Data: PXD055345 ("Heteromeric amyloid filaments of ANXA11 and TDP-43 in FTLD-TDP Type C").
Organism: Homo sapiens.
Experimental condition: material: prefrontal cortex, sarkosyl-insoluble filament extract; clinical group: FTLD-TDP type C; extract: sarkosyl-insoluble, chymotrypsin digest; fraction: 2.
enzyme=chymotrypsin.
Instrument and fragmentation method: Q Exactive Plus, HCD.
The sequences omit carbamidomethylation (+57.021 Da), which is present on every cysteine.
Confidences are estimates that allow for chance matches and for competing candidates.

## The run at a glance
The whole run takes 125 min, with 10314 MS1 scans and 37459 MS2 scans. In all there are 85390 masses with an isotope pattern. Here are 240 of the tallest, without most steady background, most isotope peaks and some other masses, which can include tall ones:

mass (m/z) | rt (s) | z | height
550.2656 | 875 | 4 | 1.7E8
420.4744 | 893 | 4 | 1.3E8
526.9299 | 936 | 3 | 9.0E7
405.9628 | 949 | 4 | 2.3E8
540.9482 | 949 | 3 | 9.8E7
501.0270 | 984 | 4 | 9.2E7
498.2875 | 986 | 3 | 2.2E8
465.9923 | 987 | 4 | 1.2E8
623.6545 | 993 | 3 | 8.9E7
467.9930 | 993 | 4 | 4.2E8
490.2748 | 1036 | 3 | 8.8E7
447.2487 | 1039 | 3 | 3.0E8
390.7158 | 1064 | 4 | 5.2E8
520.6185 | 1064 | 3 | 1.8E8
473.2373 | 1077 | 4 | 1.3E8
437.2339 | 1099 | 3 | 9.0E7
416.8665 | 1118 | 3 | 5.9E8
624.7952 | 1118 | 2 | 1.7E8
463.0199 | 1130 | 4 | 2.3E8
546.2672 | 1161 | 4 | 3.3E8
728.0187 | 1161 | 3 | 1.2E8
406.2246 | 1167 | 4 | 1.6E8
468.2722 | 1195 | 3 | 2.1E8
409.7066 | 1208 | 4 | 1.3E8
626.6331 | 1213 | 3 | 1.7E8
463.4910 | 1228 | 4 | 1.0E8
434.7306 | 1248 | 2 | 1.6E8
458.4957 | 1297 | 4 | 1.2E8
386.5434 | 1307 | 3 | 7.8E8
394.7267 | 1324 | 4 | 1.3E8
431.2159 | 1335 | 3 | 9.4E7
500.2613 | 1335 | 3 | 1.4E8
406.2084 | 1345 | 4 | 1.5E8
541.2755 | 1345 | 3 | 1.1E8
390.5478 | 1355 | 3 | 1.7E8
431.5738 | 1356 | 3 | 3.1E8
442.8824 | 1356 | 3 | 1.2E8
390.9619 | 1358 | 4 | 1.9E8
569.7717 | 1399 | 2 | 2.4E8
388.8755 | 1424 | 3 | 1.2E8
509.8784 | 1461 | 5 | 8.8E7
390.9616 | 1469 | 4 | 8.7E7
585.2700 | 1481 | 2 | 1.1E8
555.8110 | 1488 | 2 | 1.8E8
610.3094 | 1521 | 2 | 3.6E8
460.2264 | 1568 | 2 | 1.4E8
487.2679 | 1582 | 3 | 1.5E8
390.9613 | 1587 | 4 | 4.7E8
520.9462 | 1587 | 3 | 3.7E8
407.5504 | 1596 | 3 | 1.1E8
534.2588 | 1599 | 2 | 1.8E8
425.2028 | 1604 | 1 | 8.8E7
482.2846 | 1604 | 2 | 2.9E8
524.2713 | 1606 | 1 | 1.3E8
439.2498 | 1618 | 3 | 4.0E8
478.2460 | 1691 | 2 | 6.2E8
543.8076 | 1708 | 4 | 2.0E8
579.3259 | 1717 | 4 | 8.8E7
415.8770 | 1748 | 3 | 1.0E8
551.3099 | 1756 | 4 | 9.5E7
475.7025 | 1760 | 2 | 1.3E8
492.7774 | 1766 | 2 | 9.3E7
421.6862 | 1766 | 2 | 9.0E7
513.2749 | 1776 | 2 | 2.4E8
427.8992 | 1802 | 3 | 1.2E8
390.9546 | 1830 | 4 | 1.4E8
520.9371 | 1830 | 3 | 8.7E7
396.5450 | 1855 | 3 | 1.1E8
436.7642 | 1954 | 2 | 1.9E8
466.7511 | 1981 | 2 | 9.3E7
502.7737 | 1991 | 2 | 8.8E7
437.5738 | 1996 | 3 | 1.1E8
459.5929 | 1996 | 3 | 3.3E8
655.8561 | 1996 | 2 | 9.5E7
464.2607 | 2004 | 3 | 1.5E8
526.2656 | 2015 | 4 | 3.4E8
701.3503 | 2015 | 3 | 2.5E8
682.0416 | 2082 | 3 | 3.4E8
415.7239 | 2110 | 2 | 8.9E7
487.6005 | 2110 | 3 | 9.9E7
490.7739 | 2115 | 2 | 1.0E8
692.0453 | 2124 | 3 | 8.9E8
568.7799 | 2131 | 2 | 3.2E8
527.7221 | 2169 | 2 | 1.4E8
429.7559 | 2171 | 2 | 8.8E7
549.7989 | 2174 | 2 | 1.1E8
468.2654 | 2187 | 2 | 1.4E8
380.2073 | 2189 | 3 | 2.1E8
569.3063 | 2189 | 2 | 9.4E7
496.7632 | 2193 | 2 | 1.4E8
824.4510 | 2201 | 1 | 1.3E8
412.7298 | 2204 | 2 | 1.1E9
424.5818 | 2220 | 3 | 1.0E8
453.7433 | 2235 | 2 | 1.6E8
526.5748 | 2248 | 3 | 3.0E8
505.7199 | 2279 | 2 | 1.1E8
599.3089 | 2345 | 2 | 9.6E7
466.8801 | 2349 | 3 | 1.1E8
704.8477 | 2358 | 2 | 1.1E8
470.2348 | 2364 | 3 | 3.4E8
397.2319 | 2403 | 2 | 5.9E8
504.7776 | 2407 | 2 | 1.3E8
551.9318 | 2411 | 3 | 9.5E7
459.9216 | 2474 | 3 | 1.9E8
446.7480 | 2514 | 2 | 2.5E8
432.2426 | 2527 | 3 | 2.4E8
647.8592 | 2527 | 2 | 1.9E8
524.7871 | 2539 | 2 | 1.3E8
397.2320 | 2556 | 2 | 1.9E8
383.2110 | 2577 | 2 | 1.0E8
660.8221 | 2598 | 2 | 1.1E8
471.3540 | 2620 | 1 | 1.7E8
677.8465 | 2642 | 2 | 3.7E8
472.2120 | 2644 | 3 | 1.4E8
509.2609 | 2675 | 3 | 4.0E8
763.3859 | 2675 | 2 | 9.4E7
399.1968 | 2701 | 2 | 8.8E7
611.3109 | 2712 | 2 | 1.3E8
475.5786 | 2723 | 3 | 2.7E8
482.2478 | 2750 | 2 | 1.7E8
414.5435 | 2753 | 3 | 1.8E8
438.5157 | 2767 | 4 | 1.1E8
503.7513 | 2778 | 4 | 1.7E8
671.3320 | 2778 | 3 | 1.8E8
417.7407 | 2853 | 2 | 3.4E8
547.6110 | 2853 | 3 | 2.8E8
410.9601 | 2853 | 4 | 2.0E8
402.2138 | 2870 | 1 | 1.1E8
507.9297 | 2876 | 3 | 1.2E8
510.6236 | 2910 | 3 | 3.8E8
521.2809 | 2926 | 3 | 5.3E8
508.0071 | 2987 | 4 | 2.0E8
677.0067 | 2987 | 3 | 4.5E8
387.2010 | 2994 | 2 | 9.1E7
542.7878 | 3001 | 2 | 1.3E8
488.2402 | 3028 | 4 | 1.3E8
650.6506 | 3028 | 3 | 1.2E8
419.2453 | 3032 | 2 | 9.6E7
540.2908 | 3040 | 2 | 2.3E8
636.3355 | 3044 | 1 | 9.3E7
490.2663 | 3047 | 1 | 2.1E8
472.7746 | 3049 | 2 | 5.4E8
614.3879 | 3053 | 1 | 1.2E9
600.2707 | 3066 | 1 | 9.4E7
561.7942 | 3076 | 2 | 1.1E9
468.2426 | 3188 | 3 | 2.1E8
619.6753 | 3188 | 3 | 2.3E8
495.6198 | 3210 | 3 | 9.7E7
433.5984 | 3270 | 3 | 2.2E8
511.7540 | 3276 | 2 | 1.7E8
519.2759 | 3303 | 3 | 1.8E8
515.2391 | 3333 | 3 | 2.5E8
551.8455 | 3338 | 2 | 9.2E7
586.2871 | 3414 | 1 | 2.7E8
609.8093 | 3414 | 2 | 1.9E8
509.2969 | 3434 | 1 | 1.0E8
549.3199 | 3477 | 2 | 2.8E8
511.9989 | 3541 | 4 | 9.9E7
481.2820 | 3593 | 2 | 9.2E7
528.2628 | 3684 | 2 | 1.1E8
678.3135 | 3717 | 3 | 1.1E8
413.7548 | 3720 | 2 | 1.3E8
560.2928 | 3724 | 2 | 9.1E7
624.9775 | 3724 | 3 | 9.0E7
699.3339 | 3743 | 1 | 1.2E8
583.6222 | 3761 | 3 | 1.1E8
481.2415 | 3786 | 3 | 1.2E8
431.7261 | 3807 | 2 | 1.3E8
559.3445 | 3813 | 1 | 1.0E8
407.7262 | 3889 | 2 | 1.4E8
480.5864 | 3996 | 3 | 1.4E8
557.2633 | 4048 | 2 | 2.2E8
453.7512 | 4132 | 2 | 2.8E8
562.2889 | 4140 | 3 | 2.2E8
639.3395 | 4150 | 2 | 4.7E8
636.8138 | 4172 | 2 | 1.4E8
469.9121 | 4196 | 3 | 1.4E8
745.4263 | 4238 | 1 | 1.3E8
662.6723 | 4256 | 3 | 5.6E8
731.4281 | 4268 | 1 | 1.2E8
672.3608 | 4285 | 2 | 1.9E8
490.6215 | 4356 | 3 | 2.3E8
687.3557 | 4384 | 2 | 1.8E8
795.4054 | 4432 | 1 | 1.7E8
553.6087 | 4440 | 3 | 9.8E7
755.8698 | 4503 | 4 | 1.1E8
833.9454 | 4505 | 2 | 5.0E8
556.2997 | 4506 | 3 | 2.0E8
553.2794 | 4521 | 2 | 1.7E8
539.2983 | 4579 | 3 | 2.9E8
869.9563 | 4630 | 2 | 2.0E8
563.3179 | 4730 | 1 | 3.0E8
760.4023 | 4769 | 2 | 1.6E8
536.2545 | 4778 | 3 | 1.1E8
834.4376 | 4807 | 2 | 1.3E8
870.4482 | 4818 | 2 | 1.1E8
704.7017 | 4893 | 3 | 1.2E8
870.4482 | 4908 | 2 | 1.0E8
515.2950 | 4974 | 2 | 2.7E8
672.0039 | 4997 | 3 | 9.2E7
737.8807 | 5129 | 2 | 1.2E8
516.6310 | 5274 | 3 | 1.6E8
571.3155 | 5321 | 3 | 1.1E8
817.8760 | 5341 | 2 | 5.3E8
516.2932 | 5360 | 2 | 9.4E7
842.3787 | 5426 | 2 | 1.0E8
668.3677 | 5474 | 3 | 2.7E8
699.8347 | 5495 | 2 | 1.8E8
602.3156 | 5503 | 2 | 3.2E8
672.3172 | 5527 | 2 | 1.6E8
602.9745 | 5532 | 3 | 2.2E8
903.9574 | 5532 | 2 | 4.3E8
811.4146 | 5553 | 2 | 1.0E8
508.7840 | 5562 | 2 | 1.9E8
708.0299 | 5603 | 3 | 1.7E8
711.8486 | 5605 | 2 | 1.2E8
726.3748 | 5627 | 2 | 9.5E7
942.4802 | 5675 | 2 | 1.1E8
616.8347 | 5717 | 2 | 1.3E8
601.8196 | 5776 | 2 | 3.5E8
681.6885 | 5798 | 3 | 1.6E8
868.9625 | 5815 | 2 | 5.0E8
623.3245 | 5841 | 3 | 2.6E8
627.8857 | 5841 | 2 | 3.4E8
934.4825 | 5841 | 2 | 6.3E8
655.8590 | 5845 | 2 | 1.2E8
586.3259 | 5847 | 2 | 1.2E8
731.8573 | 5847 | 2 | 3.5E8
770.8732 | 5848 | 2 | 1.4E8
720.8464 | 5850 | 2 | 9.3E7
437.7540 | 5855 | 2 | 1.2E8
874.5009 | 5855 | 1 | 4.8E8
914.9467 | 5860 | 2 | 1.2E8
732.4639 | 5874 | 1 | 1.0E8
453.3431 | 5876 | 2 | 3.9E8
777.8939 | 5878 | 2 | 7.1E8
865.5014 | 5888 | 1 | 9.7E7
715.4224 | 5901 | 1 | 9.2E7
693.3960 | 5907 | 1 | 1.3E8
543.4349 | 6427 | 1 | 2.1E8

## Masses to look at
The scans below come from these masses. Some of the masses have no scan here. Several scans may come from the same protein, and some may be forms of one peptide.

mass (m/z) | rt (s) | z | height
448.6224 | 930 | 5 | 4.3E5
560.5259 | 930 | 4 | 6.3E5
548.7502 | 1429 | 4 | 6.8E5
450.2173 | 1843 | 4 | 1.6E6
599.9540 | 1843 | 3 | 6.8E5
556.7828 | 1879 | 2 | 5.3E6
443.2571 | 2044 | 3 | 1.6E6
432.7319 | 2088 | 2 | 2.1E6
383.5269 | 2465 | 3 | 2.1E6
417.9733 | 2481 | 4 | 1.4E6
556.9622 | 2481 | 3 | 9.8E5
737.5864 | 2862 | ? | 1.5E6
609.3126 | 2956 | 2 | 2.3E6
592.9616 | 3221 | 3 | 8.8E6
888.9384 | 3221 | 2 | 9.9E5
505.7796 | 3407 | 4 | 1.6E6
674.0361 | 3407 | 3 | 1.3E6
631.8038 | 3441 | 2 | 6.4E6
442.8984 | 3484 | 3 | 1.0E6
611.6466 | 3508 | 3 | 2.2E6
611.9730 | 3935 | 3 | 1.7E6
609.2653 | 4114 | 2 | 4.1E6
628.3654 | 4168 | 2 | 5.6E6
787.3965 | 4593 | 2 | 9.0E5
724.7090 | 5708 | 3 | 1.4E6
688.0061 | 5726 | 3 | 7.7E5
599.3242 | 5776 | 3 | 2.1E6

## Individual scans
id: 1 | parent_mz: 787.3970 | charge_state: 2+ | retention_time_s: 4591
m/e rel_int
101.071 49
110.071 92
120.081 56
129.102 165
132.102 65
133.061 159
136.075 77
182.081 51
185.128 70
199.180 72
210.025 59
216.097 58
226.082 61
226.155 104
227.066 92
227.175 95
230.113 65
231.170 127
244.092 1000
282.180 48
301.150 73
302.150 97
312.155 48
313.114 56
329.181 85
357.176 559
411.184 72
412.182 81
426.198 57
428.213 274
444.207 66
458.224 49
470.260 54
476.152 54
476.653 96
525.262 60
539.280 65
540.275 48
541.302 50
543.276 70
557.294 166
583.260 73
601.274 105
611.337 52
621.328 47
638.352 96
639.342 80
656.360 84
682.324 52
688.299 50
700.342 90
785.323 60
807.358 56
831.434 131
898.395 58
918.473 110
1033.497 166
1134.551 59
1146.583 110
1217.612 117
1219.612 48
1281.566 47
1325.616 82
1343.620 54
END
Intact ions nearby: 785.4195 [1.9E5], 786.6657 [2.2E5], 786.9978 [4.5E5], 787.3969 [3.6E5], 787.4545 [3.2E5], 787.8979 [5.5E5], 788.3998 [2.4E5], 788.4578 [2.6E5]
Marked peaks: 244.092: b2, 357.176: b3, 428.213: b4, 1033.497: y10, 831.434: y8, 231.170: y2, 1217.612: y12, 1146.583: y11, 918.473: y9, 601.274: int(PKGCGT), 226.155: int(PK), 227.066: b2-17, 329.181: a3, 1325.616: b13-18, 411.184: b4-17, 185.128: int(LA), 132.102: y1, 226.082: b2-18, 216.097: a2, 1343.620: b13, 541.302: b5, 101.071: Imm-Q
ID: DQLALDSPKGCGTVL (prob. 0.99)
From: Large ribosomal subunit protein eL18 (RPL18, Q07020)

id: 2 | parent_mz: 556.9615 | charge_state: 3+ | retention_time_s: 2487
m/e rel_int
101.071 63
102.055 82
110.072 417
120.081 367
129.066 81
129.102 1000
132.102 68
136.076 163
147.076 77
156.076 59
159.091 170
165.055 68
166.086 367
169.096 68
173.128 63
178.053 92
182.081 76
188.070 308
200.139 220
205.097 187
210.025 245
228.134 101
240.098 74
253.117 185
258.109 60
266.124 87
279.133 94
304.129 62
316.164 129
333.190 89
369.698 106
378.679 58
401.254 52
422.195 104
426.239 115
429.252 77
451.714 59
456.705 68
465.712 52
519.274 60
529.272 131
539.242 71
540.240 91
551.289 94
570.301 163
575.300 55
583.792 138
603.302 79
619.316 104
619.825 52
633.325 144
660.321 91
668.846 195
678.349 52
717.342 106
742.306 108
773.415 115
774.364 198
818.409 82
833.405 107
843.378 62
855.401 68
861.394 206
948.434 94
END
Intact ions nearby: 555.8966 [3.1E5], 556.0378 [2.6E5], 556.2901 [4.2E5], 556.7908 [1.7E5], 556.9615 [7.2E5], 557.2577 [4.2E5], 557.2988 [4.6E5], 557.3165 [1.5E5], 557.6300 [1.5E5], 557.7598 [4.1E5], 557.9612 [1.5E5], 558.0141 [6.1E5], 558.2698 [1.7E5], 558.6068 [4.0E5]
Marked peaks: 110.072: Imm-H, 668.846: b12(2+), 205.097: y1, 159.091: Imm-W, 633.325: b11(2+), 583.792: b10(2+), 316.164: y2-17, 426.239: b7(2+), 369.698: b6(2+), 551.289: parent-17(3+), 333.190: y2, 266.124: b2, 818.409: y7, 102.055: Imm-E, 101.071: Imm-Q, 519.274: b9(2+)
ID: HQEKSKLDAEVAKW (prob. 0.99)
From: Catenin alpha-2 (CTNNA2, P26232)

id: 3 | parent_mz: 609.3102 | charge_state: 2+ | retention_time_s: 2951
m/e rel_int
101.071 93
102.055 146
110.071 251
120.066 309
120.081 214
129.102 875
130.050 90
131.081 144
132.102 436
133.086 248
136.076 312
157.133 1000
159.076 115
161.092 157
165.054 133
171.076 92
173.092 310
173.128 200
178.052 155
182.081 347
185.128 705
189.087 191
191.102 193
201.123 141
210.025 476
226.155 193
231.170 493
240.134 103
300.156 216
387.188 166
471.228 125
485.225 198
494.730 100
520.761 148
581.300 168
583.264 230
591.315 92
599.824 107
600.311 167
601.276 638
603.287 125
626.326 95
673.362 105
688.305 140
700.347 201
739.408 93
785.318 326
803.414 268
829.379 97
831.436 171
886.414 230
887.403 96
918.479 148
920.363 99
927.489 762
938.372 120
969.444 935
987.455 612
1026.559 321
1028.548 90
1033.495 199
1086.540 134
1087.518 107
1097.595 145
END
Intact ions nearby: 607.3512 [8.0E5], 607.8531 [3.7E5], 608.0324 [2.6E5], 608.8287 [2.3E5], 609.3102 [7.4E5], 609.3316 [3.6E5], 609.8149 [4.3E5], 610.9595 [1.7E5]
Relative to scan 1, the neutral mass is about 356.17 Da lighter. Recurring here: that scan's y1, y2, y8, y9 and y10. Shifted by that mass: that scan's b5 to 185.128 (b2 here), b13 to 987.455 (b10 here).
Marked peaks: 157.133: a2, 969.444: b10-18, 185.128: b2, 601.276: int(PKGCGT), 987.455: b10, 231.170: y2, 132.102: y1, 886.414: b9, 300.156: b3, 1033.495: y10, 485.225: b10-18(2+), 831.436: y8, 600.311: parent-18(2+), 387.188: b4, 918.479: y9, 1086.540: b11, 829.379: b8
ID: ALDSPKGCGTVL (prob. 0.99)
From: Large ribosomal subunit protein eL18 (RPL18, Q07020)

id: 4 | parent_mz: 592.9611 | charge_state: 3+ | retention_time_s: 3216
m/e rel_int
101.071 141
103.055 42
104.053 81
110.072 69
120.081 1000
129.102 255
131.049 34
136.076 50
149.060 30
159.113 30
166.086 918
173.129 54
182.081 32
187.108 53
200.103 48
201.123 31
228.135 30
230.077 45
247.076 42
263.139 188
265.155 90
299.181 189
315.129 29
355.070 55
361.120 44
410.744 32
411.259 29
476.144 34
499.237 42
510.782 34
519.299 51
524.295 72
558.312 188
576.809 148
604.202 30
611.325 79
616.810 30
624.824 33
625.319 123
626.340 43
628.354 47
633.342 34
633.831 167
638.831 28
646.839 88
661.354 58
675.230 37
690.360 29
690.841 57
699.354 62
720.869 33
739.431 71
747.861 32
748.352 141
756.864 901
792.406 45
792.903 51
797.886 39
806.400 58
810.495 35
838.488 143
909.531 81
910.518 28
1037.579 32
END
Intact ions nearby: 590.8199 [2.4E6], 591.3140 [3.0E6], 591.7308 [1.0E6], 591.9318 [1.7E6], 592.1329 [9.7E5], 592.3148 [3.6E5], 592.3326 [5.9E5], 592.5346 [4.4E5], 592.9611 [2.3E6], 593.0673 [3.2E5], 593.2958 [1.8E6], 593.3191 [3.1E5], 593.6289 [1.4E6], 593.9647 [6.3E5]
Marked peaks: 120.081: Imm-F, 166.086: y1, 756.864: b14(2+), 299.181: b3, 633.831: b12(2+), 576.809: b11(2+), 838.488: b8, 101.071: Imm-Q, 748.352: b14-17(2+), 625.319: b12-17(2+), 265.155: y2, 909.531: b9, 104.053: Imm-M, 611.325: b6, 524.295: b5, 699.354: b13(2+), 806.400: b15(2+), 690.841: b13-17(2+), 519.299: b10(2+), 200.103: int(AQ), 230.077: int(DN), 361.120: int(DNM), 247.076: int(MD), 797.886: b15-17(2+), 810.495: a8, 476.144: int(DNMD), 510.782: b10-17(2+), 624.824: b12-18(2+), 410.744: b8-18(2+), 747.861: b14-18(2+), 1037.579: b10, 315.129: int(AQD)
ID: AARPQSKVAQDNMDVF (prob. 0.99)
From: Catenin alpha-2 (CTNNA2, P26232)

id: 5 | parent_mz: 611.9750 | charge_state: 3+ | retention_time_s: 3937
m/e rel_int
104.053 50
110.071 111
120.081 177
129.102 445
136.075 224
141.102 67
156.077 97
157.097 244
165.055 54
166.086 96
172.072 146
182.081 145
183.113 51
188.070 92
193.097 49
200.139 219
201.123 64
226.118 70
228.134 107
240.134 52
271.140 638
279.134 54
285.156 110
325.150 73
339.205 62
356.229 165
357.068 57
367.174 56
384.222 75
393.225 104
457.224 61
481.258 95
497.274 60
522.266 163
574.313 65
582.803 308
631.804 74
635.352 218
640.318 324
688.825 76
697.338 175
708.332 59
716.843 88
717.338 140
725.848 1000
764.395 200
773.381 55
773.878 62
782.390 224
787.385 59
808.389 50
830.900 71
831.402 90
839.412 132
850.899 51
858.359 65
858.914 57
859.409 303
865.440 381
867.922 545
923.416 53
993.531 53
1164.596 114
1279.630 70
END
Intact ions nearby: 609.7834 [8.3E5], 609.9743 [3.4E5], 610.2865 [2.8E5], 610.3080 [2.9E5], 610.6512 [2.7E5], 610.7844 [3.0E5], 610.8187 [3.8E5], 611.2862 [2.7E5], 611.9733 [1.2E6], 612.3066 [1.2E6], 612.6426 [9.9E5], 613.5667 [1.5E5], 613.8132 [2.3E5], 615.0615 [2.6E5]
Marked peaks: 725.848: y13(2+), 271.140: b3, 867.922: y16(2+), 129.102: a2, 865.440: y7, 640.318: y11(2+), 582.803: y10(2+), 859.409: y16-17(2+), 157.097: b2, 782.390: y14(2+), 200.139: int(NL-28), 635.352: y5, 764.395: y6, 120.081: Imm-F, 697.338: y12(2+), 356.229: a4, 522.266: y4, 172.072: int(GN), 717.338: y13-17(2+), 839.412: y15(2+), 1164.596: y10, 285.156: int(GNL), 228.134: int(NL), 393.225: y3, 166.086: y1, 831.402: y15-17(2+) isotope, 716.843: y13-18(2+), 688.825: y12-17(2+), 384.222: b4, 631.804: y11-17(2+), 830.900: y15-17(2+), 1279.630: y11, 773.878: y14-17(2+), 497.274: y8(2+), 858.914: y16-18(2+), 773.381: y14-18(2+), 993.531: y8
ID: VGNLGNN(deam)GNKTELERAF (prob. 0.99)
From: Serine/arginine-rich splicing factor 3 (SRSF3, P84103)

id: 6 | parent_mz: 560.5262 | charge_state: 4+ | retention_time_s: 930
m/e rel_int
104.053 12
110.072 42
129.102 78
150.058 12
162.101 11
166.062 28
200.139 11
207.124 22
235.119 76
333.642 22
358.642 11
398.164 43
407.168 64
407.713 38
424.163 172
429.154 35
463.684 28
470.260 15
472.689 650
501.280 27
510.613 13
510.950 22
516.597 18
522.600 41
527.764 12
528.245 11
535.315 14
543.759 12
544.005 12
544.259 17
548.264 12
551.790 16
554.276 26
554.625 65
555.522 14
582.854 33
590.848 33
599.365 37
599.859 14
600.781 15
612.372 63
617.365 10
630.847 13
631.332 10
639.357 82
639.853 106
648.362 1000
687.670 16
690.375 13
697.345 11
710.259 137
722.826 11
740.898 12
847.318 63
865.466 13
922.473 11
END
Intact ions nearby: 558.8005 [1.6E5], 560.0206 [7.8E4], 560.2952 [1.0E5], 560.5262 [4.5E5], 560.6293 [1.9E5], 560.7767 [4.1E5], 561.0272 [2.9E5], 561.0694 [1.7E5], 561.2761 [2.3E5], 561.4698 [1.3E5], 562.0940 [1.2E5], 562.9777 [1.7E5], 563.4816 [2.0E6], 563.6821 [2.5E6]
Marked peaks: 648.362: b11(2+), 472.689: y7(2+), 424.163: y6(2+), 710.259: y5, 639.853: b11-17(2+), 639.357: b11-18(2+), 235.119: int(PH), 847.318: y6, 110.072: Imm-H, 590.848: b10(2+), 463.684: y7-18(2+), 207.124: int(PH-28), 510.950: b13(3+) isotope, 470.260: b8(2+), 510.613: b13(3+), 104.053: Imm-M, 150.058: y1, 697.345: b17(3+)
ID: VAARRQQELKDPHCRDEM (prob. 0.90)
From: Catenin alpha-2 (CTNNA2, P26232)

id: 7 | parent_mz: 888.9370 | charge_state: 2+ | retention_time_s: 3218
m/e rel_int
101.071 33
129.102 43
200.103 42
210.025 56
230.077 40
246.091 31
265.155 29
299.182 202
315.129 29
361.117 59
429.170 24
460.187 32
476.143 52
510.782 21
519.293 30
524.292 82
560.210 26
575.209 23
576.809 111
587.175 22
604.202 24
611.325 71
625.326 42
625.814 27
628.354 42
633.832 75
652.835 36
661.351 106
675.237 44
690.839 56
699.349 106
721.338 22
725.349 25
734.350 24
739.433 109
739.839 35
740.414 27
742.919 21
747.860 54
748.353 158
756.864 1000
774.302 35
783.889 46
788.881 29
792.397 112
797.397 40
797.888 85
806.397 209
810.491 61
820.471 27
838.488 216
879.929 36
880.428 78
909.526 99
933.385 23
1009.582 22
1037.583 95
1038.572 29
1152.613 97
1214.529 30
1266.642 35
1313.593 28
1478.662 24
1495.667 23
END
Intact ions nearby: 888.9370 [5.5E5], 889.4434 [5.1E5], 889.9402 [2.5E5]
Same neutral mass as scan 4, at another charge and at about the same time. Shared peaks include that scan's b10, b10(2+), b11(2+), b12(2+), b13(2+), b14(2+), b15(2+) and y2.
Marked peaks: 756.864: b14(2+), 838.488: b8, 806.397: b15(2+), 299.182: b3, 748.353: b14-17(2+), 576.809: b11(2+), 699.349: b13(2+), 909.526: b9, 1152.613: b11, 1037.583: b10, 797.888: b15-17(2+), 524.292: b5, 880.428: parent-17(2+), 633.832: b12(2+), 611.325: b6, 810.491: a8, 361.117: int(DNM), 690.839: b13-17(2+), 747.860: b14-18(2+), 476.143: int(DNMD), 200.103: int(AQ), 230.077: int(DN), 797.397: b15-18(2+), 879.929: parent-18(2+), 1266.642: b12, 101.071: Imm-Q, 460.187: int(NMDV), 246.091: int(NM), 519.293: b10(2+), 265.155: y2, 315.129: int(AQD), 820.471: b8-18, 429.170: int(AQDN), 1009.582: a10, 510.782: b10-17(2+)
ID: AARPQSKVAQDNMDVF (prob. 0.99)
From: Catenin alpha-2 (CTNNA2, P26232)

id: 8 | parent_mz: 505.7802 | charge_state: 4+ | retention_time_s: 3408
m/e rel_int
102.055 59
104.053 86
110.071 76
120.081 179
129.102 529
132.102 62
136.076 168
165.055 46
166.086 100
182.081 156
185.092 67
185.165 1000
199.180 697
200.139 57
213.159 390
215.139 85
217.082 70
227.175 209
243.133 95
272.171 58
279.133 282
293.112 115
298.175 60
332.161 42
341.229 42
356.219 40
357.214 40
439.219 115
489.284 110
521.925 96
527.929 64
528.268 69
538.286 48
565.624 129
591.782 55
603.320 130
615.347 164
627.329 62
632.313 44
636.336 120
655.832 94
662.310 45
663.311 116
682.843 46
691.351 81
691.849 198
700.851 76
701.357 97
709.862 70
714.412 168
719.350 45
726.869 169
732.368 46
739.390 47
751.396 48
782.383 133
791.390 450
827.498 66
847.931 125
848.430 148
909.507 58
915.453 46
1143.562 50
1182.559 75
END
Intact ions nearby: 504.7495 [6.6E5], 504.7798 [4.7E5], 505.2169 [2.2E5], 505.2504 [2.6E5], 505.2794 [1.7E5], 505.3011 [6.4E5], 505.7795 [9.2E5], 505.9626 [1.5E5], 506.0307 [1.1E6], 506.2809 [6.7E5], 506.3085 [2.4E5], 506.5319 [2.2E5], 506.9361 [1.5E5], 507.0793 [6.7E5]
Marked peaks: 185.165: a2, 199.180: int(LI-28), 791.390: y14(2+), 213.159: b2, 227.175: int(LI), 726.869: y13(2+), 136.076: Imm-Y, 182.081: y1, 848.430: y15(2+) isotope, 782.383: y14-18(2+), 603.320: y16(3+), 565.624: y15(3+), 847.931: y15(2+), 636.336: y17(3+), 439.219: y3, 293.112: y2-18, 243.133: int(IE), 655.832: y11(2+), 215.139: int(IE-28), 691.351: y12(2+), 1182.559: y10, 528.268: y14(3+) isotope, 527.929: y14(3+), 102.055: Imm-E, 200.139: int(AK), 591.782: y10(2+), 538.286: y4, 682.843: y12-17(2+), 357.214: int(KEV), 356.219: int(LIE)
ID: LVLIEAAKSGNEKEVKEY (prob. 0.99)
From: Catenin alpha-2 (CTNNA2, P26232)

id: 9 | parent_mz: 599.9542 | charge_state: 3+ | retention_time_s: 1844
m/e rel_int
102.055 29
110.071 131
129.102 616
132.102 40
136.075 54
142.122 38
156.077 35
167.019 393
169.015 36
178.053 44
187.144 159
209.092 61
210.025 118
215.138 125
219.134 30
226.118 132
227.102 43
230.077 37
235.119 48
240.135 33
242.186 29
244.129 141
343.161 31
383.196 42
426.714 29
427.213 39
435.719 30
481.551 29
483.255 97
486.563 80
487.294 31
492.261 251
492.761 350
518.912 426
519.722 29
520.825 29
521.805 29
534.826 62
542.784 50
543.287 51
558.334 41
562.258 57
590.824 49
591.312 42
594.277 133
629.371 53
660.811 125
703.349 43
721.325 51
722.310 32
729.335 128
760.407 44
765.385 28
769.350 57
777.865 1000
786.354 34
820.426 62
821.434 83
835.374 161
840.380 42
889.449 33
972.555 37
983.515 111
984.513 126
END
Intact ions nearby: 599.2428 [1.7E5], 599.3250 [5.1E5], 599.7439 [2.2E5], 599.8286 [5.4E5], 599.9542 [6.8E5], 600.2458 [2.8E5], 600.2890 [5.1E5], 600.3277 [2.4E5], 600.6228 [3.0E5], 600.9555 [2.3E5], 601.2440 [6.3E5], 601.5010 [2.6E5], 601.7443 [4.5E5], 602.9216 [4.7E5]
Marked peaks: 777.865: y14(2+), 518.912: y14(3+), 835.374: y15(2+), 244.129: b2, 594.277: parent-17(3+), 226.118: b2-18, 110.071: Imm-H, 729.335: y13(2+), 660.811: y12(2+), 486.563: y13(3+), 769.350: y14-17(2+), 629.371: y7, 760.407: y8, 227.102: b2-17, 558.334: y6, 132.102: y1, 889.449: y9, 487.294: y5, 519.722: b8(2+), 102.055: Imm-E
ID: KDPHCRDEMAAARGAL (prob. 0.99)
From: Catenin alpha-2 (CTNNA2, P26232)

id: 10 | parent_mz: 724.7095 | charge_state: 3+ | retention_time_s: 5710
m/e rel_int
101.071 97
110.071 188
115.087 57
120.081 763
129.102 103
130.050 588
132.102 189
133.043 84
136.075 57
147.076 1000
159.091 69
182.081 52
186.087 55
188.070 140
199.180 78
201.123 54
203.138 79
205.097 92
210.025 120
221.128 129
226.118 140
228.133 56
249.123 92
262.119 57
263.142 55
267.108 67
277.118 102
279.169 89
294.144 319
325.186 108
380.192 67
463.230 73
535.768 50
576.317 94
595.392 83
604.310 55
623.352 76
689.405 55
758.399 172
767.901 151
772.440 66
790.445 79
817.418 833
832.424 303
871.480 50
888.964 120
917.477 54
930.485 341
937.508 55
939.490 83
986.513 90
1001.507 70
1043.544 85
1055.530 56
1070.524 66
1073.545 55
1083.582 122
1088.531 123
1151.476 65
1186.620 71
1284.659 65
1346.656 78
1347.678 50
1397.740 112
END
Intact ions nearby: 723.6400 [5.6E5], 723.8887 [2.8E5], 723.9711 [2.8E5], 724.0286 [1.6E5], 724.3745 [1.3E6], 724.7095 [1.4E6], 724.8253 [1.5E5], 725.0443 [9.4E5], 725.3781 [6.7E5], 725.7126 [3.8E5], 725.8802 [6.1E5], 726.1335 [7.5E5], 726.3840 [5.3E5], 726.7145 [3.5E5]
Marked peaks: 120.081: b2-17(2+), 132.102: y1, 758.399: b7, 101.071: Imm-Q, 986.513: b9, 133.043: Imm-C(cam), 203.138: y2, 1346.656: b12, 1186.620: b11, 1055.530: b10-18, 1073.545: b10, 871.480: b8
ID: VRMAATQIDSLCPQVINAAL isolated at M+1 (prob. 0.65) / VRMAATQIDSLCPQVIN(deam)AAL (prob. 0.20)
From: Catenin alpha-2 (CTNNA2, P26232)
Apparently also in the isolation window: ILDRGFDPSSPVLHELTFQ, 3+, precursor 724.38. Ions: 147.076: y1, 294.144: y2, 817.418: b7, 1001.507: b9, 1083.582: y9, 1088.531: b10, 1284.659: b12, 1397.740: b13

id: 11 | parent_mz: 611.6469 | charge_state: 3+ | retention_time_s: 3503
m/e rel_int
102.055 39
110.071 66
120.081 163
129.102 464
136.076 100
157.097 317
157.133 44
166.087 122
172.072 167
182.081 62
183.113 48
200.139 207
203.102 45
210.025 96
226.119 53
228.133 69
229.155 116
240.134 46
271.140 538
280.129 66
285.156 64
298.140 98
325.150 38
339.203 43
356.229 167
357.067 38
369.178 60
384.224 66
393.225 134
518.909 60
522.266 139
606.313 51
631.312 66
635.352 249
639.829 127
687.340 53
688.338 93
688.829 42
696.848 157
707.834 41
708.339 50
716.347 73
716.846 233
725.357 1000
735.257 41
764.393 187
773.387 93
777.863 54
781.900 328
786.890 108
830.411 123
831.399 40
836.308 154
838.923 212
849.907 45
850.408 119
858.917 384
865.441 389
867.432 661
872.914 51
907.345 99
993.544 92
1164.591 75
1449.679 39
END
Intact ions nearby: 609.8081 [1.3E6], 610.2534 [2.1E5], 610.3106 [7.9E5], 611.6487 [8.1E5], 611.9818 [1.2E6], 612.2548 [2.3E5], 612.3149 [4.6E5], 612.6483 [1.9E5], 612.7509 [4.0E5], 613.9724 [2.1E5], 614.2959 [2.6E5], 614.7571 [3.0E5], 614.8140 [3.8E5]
Against scan 5, this peptide measures about 0.98 Da lighter. The peaks in common include scan 5's y1, y3, y4, y5, y6, y7, y8 and y10. Shifted by that mass, divided by the ion's charge: scan 5's y11(2+) to 639.829, y12(2+) to 696.848, y13(2+) to 725.357, y14(2+) to 781.900, y15(2+) to 838.923.
Marked peaks: 725.357: y13(2+), 867.432: y16(2+), 271.140: b3, 129.102: a2, 865.441: y7, 858.917: y16-17(2+), 781.900: y14(2+), 157.097: b2, 635.352: y5, 716.846: y13-17(2+), 838.923: y15(2+), 200.139: int(NL-28), 764.393: y6, 172.072: int(GN), 356.229: a4, 120.081: Imm-F, 696.848: y12(2+), 522.266: y4, 393.225: y3, 639.829: y11(2+), 830.411: y15-17(2+), 166.087: y1, 688.338: y12-17(2+), 773.387: y14-17(2+), 993.544: y8, 1164.591: y10, 716.347: y13-18(2+), 228.133: int(NL), 384.224: b4, 631.312: y11-17(2+), 285.156: int(GNL), 708.339: b8-18, 102.055: Imm-E
ID: VGNLGNNGNKTELERAF (prob. 0.99)
From: Serine/arginine-rich splicing factor 3 (SRSF3, P84103)

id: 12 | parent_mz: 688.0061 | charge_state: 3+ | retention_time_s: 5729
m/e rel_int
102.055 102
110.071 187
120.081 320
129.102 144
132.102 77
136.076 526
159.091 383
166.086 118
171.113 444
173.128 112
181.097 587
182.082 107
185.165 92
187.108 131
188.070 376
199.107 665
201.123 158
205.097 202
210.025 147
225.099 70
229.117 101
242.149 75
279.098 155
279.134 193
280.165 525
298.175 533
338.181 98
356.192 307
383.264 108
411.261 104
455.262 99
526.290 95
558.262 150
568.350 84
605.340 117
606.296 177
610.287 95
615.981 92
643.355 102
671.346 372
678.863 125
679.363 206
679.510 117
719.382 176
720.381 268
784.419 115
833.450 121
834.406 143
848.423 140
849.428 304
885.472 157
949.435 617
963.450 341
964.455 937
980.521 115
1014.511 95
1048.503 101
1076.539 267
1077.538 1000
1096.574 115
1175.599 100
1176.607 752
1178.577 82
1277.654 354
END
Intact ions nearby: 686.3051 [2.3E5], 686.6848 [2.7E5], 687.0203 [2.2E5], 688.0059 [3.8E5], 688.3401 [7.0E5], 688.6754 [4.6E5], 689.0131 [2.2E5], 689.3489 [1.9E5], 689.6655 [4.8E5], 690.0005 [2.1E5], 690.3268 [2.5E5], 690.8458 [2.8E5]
Marked peaks: 949.435: b8, 136.076: Imm-Y, 671.346: b6, 356.192: y3, 110.071: Imm-H, 201.123: y2-18, 885.472: y8, 558.262: b5, 834.406: b7, 784.419: y7, 102.055: Imm-E, 643.355: a6, 1048.503: b9, 455.262: y4, 338.181: y3-18, 1014.511: y9, 568.350: y5, 132.102: y1
ID: DRTANLYDVETSELVHSL (prob. 0.99)
From: WD repeat-containing protein 37 (WDR37, Q9Y2I8)

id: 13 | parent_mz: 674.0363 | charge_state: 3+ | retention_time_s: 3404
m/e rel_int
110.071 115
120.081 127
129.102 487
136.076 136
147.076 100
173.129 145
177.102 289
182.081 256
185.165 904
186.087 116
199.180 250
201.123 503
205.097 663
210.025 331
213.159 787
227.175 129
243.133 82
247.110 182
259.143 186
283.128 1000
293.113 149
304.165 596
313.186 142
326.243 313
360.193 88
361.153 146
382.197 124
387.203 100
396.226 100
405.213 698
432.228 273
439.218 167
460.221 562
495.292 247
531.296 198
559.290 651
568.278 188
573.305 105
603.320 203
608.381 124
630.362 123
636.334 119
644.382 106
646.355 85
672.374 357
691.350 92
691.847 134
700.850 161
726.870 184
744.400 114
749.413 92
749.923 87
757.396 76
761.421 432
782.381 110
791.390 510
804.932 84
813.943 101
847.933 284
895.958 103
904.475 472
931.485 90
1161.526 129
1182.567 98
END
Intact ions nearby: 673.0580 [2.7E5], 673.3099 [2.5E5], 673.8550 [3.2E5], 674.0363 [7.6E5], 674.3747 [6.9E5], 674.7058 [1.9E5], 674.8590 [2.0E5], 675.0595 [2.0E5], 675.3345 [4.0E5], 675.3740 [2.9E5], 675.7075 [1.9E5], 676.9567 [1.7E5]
The same neutral mass as scan 8, at another charge and at about the same time. Shared peaks include scan 8's y1, y3, y10, y12(2+), y13(2+), y14(2+), y15(2+) and y16(3+).
Marked peaks: 185.165: a2, 213.159: b2, 791.390: y14(2+), 904.475: y16(2+), 326.243: b3, 847.933: y15(2+), 182.081: y1, 603.320: y16(3+), 726.870: y13(2+), 439.218: y3, 293.113: y2-18, 136.076: Imm-Y, 691.847: y12(2+) isotope, 782.381: y14-18(2+), 895.958: y16-17(2+), 1182.567: y10, 691.350: y12(2+)
ID: LVLIEAAKSGNEKEVKEY (prob. 0.90)
From: Catenin alpha-2 (CTNNA2, P26232)

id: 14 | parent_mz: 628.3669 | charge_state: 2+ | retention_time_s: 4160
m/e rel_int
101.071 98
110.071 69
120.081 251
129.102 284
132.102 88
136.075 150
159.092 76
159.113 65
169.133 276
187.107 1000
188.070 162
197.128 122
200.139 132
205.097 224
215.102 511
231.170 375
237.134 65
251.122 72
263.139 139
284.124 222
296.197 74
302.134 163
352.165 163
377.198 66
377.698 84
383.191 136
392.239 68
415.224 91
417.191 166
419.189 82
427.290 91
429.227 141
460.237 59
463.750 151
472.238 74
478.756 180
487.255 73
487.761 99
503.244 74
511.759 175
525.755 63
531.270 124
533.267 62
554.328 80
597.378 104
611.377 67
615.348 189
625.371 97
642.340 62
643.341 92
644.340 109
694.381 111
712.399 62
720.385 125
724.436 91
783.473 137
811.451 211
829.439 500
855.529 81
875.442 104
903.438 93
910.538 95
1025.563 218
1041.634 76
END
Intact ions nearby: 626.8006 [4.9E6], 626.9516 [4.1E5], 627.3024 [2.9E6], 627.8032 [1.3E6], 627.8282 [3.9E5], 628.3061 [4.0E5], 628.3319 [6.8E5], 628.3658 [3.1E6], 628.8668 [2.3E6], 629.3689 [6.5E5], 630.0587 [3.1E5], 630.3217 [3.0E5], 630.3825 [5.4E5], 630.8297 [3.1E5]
Marked peaks: 187.107: a2, 215.102: b2, 829.439: b8, 231.170: y2, 284.124: b3-18, 1025.563: b10, 302.134: b3, 463.750: b9(2+), 383.191: b4-18, 101.071: Imm-Q, 415.224: b8(2+), 427.290: y4, 132.102: y1, 855.529: y8, 1041.634: y10, 472.238: b5, 296.197: int(PVV)
ID: DVSVAKTQPVVL (prob. 0.99)
From: WD repeat-containing protein 37 (WDR37, Q9Y2I8)

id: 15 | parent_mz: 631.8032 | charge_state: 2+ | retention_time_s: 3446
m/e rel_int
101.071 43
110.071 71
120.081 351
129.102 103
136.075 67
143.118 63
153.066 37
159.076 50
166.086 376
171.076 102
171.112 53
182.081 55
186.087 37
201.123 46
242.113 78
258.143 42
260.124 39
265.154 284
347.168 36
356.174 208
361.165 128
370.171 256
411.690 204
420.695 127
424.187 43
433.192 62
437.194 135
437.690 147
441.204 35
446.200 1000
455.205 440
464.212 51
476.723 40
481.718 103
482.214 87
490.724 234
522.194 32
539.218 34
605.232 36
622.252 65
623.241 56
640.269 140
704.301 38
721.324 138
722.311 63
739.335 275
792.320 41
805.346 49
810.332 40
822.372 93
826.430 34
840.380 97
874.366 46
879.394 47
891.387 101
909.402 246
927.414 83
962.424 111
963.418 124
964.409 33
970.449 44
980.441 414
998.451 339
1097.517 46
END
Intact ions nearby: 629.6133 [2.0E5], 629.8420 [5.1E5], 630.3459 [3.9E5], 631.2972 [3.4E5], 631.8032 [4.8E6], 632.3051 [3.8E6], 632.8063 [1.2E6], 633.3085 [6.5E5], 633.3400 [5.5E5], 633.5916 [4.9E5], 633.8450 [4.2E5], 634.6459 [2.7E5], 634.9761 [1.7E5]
Marked peaks: 455.205: b9-18(2+), 980.441: b10-18, 166.086: y1, 120.081: Imm-F, 998.451: b10, 265.154: y2, 739.335: b7, 370.171: b7(2+), 909.402: b9-18, 490.724: b10-18(2+), 411.690: b8-18(2+), 640.269: b6, 721.324: b7-18, 361.165: b7-18(2+), 420.695: b8(2+), 840.380: b8, 822.372: b8-18, 927.414: b9, 242.113: int(TSA-18), 110.071: Imm-H, 622.252: b6-18, 143.118: int(AV-28), 722.311: b7-17, 623.241: b6-17, 171.112: int(AV), 464.212: b9(2+), 159.076: int(SA), 1097.517: b11, 201.123: int(TV), 101.071: a1, 258.143: int(SAV), 260.124: int(TSA), 186.087: b2, 539.218: b5, 522.194: b5-17
ID: QGHTDTVTSAVF (prob. 0.99)
From: WD repeat-containing protein 37 (WDR37, Q9Y2I8)

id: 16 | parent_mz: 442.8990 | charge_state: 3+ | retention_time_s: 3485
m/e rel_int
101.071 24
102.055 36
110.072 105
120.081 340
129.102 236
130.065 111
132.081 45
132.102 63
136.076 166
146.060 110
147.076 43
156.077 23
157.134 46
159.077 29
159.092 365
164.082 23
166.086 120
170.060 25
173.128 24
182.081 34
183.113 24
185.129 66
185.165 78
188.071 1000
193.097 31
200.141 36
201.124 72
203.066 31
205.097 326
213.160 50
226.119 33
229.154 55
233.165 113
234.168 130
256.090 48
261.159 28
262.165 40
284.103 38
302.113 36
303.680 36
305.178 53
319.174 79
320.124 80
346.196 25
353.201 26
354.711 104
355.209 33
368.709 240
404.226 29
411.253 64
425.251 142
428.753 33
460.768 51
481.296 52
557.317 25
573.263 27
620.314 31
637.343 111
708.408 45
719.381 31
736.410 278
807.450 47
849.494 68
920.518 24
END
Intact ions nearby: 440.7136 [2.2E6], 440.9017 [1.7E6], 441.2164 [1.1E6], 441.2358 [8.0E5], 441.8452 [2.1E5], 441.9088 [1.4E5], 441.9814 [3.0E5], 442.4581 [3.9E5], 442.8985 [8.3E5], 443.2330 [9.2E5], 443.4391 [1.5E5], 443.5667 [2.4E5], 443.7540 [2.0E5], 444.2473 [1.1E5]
Marked peaks: 159.092: Imm-W, 205.097: y1, 736.410: b7, 368.709: b7(2+), 425.251: b8(2+), 637.343: b6, 110.072: Imm-H, 320.124: y2, 319.174: b6(2+), 849.494: b8, 460.768: b9(2+), 302.113: y2-18, 620.314: b6-17, 719.381: b7-17, 573.263: y5-18, 101.071: Imm-Q
ID: KSHQGVVIASDW (prob. 0.99)
From: WD repeat-containing protein 37 (WDR37, Q9Y2I8)

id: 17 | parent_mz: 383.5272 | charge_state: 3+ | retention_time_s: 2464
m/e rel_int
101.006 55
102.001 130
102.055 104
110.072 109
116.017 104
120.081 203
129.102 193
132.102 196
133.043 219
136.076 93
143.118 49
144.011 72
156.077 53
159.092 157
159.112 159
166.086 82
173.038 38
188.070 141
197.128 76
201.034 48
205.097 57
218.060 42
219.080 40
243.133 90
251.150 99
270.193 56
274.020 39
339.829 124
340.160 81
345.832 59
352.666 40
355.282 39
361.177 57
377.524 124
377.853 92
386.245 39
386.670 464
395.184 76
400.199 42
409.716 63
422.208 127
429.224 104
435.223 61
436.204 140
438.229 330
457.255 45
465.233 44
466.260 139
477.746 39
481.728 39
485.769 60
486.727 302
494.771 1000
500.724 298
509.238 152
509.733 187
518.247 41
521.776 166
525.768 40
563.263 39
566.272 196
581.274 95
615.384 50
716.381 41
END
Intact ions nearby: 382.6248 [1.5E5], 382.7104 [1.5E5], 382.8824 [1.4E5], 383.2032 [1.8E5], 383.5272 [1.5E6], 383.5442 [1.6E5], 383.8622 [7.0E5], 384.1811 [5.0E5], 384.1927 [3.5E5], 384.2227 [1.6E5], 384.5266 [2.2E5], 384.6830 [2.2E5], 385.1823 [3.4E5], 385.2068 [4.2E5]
Marked peaks: 494.771: y8(2+), 386.670: b6-17(2+), 500.724: b8-17(2+), 133.043: a1, 132.102: y1, 509.238: b8(2+), 436.204: b7-17(2+), 466.260: y7(2+), 377.524: parent-18(3+), 102.055: Imm-E, 377.853: parent-17(3+), 243.133: y2-18, 395.184: b6(2+), 485.769: y8-18(2+), 615.384: y5, 457.255: y7-18(2+), 218.060: b2, 386.245: y6(2+)
ID: CGCRVRVEL (prob. 0.99)
From: Serine/arginine-rich splicing factor 3 (SRSF3, P84103)

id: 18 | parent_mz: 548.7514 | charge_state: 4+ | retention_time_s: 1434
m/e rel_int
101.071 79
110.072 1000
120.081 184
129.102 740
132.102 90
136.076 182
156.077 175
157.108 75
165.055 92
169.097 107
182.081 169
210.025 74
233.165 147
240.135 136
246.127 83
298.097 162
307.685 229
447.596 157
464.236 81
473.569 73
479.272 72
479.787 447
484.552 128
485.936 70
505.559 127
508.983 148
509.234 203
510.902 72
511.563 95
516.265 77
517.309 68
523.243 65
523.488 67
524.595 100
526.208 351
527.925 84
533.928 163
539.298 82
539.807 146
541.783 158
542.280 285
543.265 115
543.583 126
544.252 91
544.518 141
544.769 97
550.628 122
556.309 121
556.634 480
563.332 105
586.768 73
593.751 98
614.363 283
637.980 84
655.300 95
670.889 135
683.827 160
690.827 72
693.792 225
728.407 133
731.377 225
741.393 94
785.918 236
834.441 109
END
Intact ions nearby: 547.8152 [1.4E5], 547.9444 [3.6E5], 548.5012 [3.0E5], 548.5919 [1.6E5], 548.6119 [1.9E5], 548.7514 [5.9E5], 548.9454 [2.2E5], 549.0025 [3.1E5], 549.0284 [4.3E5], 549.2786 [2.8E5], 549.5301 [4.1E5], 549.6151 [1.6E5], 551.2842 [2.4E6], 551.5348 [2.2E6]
Marked peaks: 110.072: Imm-H, 614.363: y5, 307.685: y5(2+), 509.234: y16(4+) isotope, 508.983: y16(4+), 655.300: y10(2+), 132.102: y1, 101.071: Imm-Q, 586.768: y9(2+), 517.309: y4
ID: TGHDQELTHCCTHPTQRL isolated at M+1 (prob. 0.85)
From: WD repeat-containing protein 37 (WDR37, Q9Y2I8)

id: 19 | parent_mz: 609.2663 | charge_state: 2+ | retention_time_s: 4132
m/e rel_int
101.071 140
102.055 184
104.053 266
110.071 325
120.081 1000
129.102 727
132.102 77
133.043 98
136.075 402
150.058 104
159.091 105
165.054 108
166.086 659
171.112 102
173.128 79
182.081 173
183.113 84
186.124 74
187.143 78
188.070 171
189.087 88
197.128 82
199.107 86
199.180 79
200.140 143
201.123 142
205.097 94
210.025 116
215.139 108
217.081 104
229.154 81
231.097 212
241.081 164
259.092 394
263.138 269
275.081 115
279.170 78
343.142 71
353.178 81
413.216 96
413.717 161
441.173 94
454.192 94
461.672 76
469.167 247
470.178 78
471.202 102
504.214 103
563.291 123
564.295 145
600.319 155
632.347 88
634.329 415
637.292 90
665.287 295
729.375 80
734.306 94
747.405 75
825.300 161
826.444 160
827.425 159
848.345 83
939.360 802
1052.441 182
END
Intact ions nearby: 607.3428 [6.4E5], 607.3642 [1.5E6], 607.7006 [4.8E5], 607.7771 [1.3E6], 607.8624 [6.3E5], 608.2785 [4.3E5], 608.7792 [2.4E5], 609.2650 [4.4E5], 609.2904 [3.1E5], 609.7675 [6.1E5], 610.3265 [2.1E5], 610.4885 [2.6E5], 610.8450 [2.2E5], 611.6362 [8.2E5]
Marked peaks: 120.081: Imm-F, 939.360: b8, 166.086: y1, 110.071: Imm-H, 665.287: b6, 469.167: b4, 102.055: Imm-E, 1052.441: b9, 217.081: b2, 471.202: int(PVCN), 133.043: Imm-C(cam), 441.173: a4, 637.292: a6, 189.087: a2, 279.170: y2, 461.672: b8-17(2+)
ID: SEDHPVCNLF (prob. 0.90)
From: WD repeat-containing protein 37 (WDR37, Q9Y2I8)

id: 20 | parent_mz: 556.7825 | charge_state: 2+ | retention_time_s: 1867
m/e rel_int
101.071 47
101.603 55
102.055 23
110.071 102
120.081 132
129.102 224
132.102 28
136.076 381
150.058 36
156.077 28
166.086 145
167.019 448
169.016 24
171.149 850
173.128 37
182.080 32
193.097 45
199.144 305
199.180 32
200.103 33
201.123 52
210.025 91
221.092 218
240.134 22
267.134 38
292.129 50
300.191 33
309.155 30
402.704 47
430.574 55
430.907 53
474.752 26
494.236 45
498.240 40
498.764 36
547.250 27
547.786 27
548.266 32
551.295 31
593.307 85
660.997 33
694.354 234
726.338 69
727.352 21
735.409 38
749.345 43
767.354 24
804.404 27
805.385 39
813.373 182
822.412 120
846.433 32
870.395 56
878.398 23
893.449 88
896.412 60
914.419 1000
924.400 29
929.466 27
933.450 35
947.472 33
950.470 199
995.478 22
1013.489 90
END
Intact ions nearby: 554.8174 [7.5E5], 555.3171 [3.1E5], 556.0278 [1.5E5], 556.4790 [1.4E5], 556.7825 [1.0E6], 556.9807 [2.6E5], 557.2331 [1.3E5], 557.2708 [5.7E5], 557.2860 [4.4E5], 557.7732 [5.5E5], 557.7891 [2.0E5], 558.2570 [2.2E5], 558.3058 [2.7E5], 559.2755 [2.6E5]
Marked peaks: 914.419: y8, 171.149: a2, 199.144: b2, 813.373: y7, 166.086: y1, 120.081: Imm-F, 1013.489: y9, 726.338: y6, 896.412: y8-18, 201.123: int(VT), 498.240: y9-18(2+), 267.134: y2, 173.128: int(VT-28), 947.472: b9, 300.191: b3, 846.433: b8, 548.266: parent-17(2+), 929.466: b9-18, 995.478: y9-18
ID: VVTSSRDTTF (prob. 0.99)
From: WD repeat-containing protein 37 (WDR37, Q9Y2I8)

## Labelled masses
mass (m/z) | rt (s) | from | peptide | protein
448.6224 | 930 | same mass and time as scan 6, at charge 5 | VAARRQQELKDPHCRDEM | CTNNA2
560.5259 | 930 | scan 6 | VAARRQQELKDPHCRDEM | CTNNA2
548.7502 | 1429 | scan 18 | TGHDQELTHCCTHPTQRL isolated at M+1 | WDR37
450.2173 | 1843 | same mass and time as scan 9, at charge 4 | KDPHCRDEMAAARGAL | CTNNA2
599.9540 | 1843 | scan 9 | KDPHCRDEMAAARGAL | CTNNA2
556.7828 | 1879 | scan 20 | VVTSSRDTTF | WDR37
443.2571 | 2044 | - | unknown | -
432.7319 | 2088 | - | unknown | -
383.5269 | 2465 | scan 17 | CGCRVRVEL | SRSF3
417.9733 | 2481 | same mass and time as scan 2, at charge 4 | HQEKSKLDAEVAKW | CTNNA2
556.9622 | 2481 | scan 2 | HQEKSKLDAEVAKW | CTNNA2
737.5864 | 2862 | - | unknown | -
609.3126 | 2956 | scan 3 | ALDSPKGCGTVL | RPL18
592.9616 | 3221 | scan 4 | AARPQSKVAQDNMDVF | CTNNA2
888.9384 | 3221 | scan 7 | AARPQSKVAQDNMDVF | CTNNA2
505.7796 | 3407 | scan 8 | LVLIEAAKSGNEKEVKEY | CTNNA2
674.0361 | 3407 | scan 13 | LVLIEAAKSGNEKEVKEY | CTNNA2
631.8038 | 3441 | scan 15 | QGHTDTVTSAVF | WDR37
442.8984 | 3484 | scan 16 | KSHQGVVIASDW | WDR37
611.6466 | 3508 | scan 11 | VGNLGNNGNKTELERAF | SRSF3
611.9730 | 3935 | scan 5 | VGNLGNN(deam)GNKTELERAF | SRSF3
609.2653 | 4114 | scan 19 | SEDHPVCNLF | WDR37
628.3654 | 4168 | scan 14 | DVSVAKTQPVVL | WDR37
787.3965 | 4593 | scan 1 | DQLALDSPKGCGTVL | RPL18
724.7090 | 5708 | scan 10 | VRMAATQIDSLCPQVINAAL isolated at M+1 (uncertain) | CTNNA2
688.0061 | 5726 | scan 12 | DRTANLYDVETSELVHSL | WDR37
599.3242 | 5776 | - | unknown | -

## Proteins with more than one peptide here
- Scans 1 and 3: 2 peptides of Large ribosomal subunit protein eL18 (RPL18, Q07020). These scans cover residues 124-138 of its 188 residues.
- Scans 2, 4, 6, 7, 8, 9, 10 and 13: 6 peptides of Catenin alpha-2 (CTNNA2, P26232). These scans cover residues 189-213, 400-417, 448-467, 470-485 and 691-704 of its 953 residues.
- Scans 5, 11 and 17: 2 peptides of Serine/arginine-rich splicing factor 3 (SRSF3, P84103). These scans cover residues 14-30 and 72-80 of its 164 residues.
- Scans 12, 14, 15, 16, 18, 19 and 20: 7 peptides of WD repeat-containing protein 37 (WDR37, Q9Y2I8). These scans cover residues 161-172, 278-289, 302-347, 364-375 and 463-472 of its 494 residues.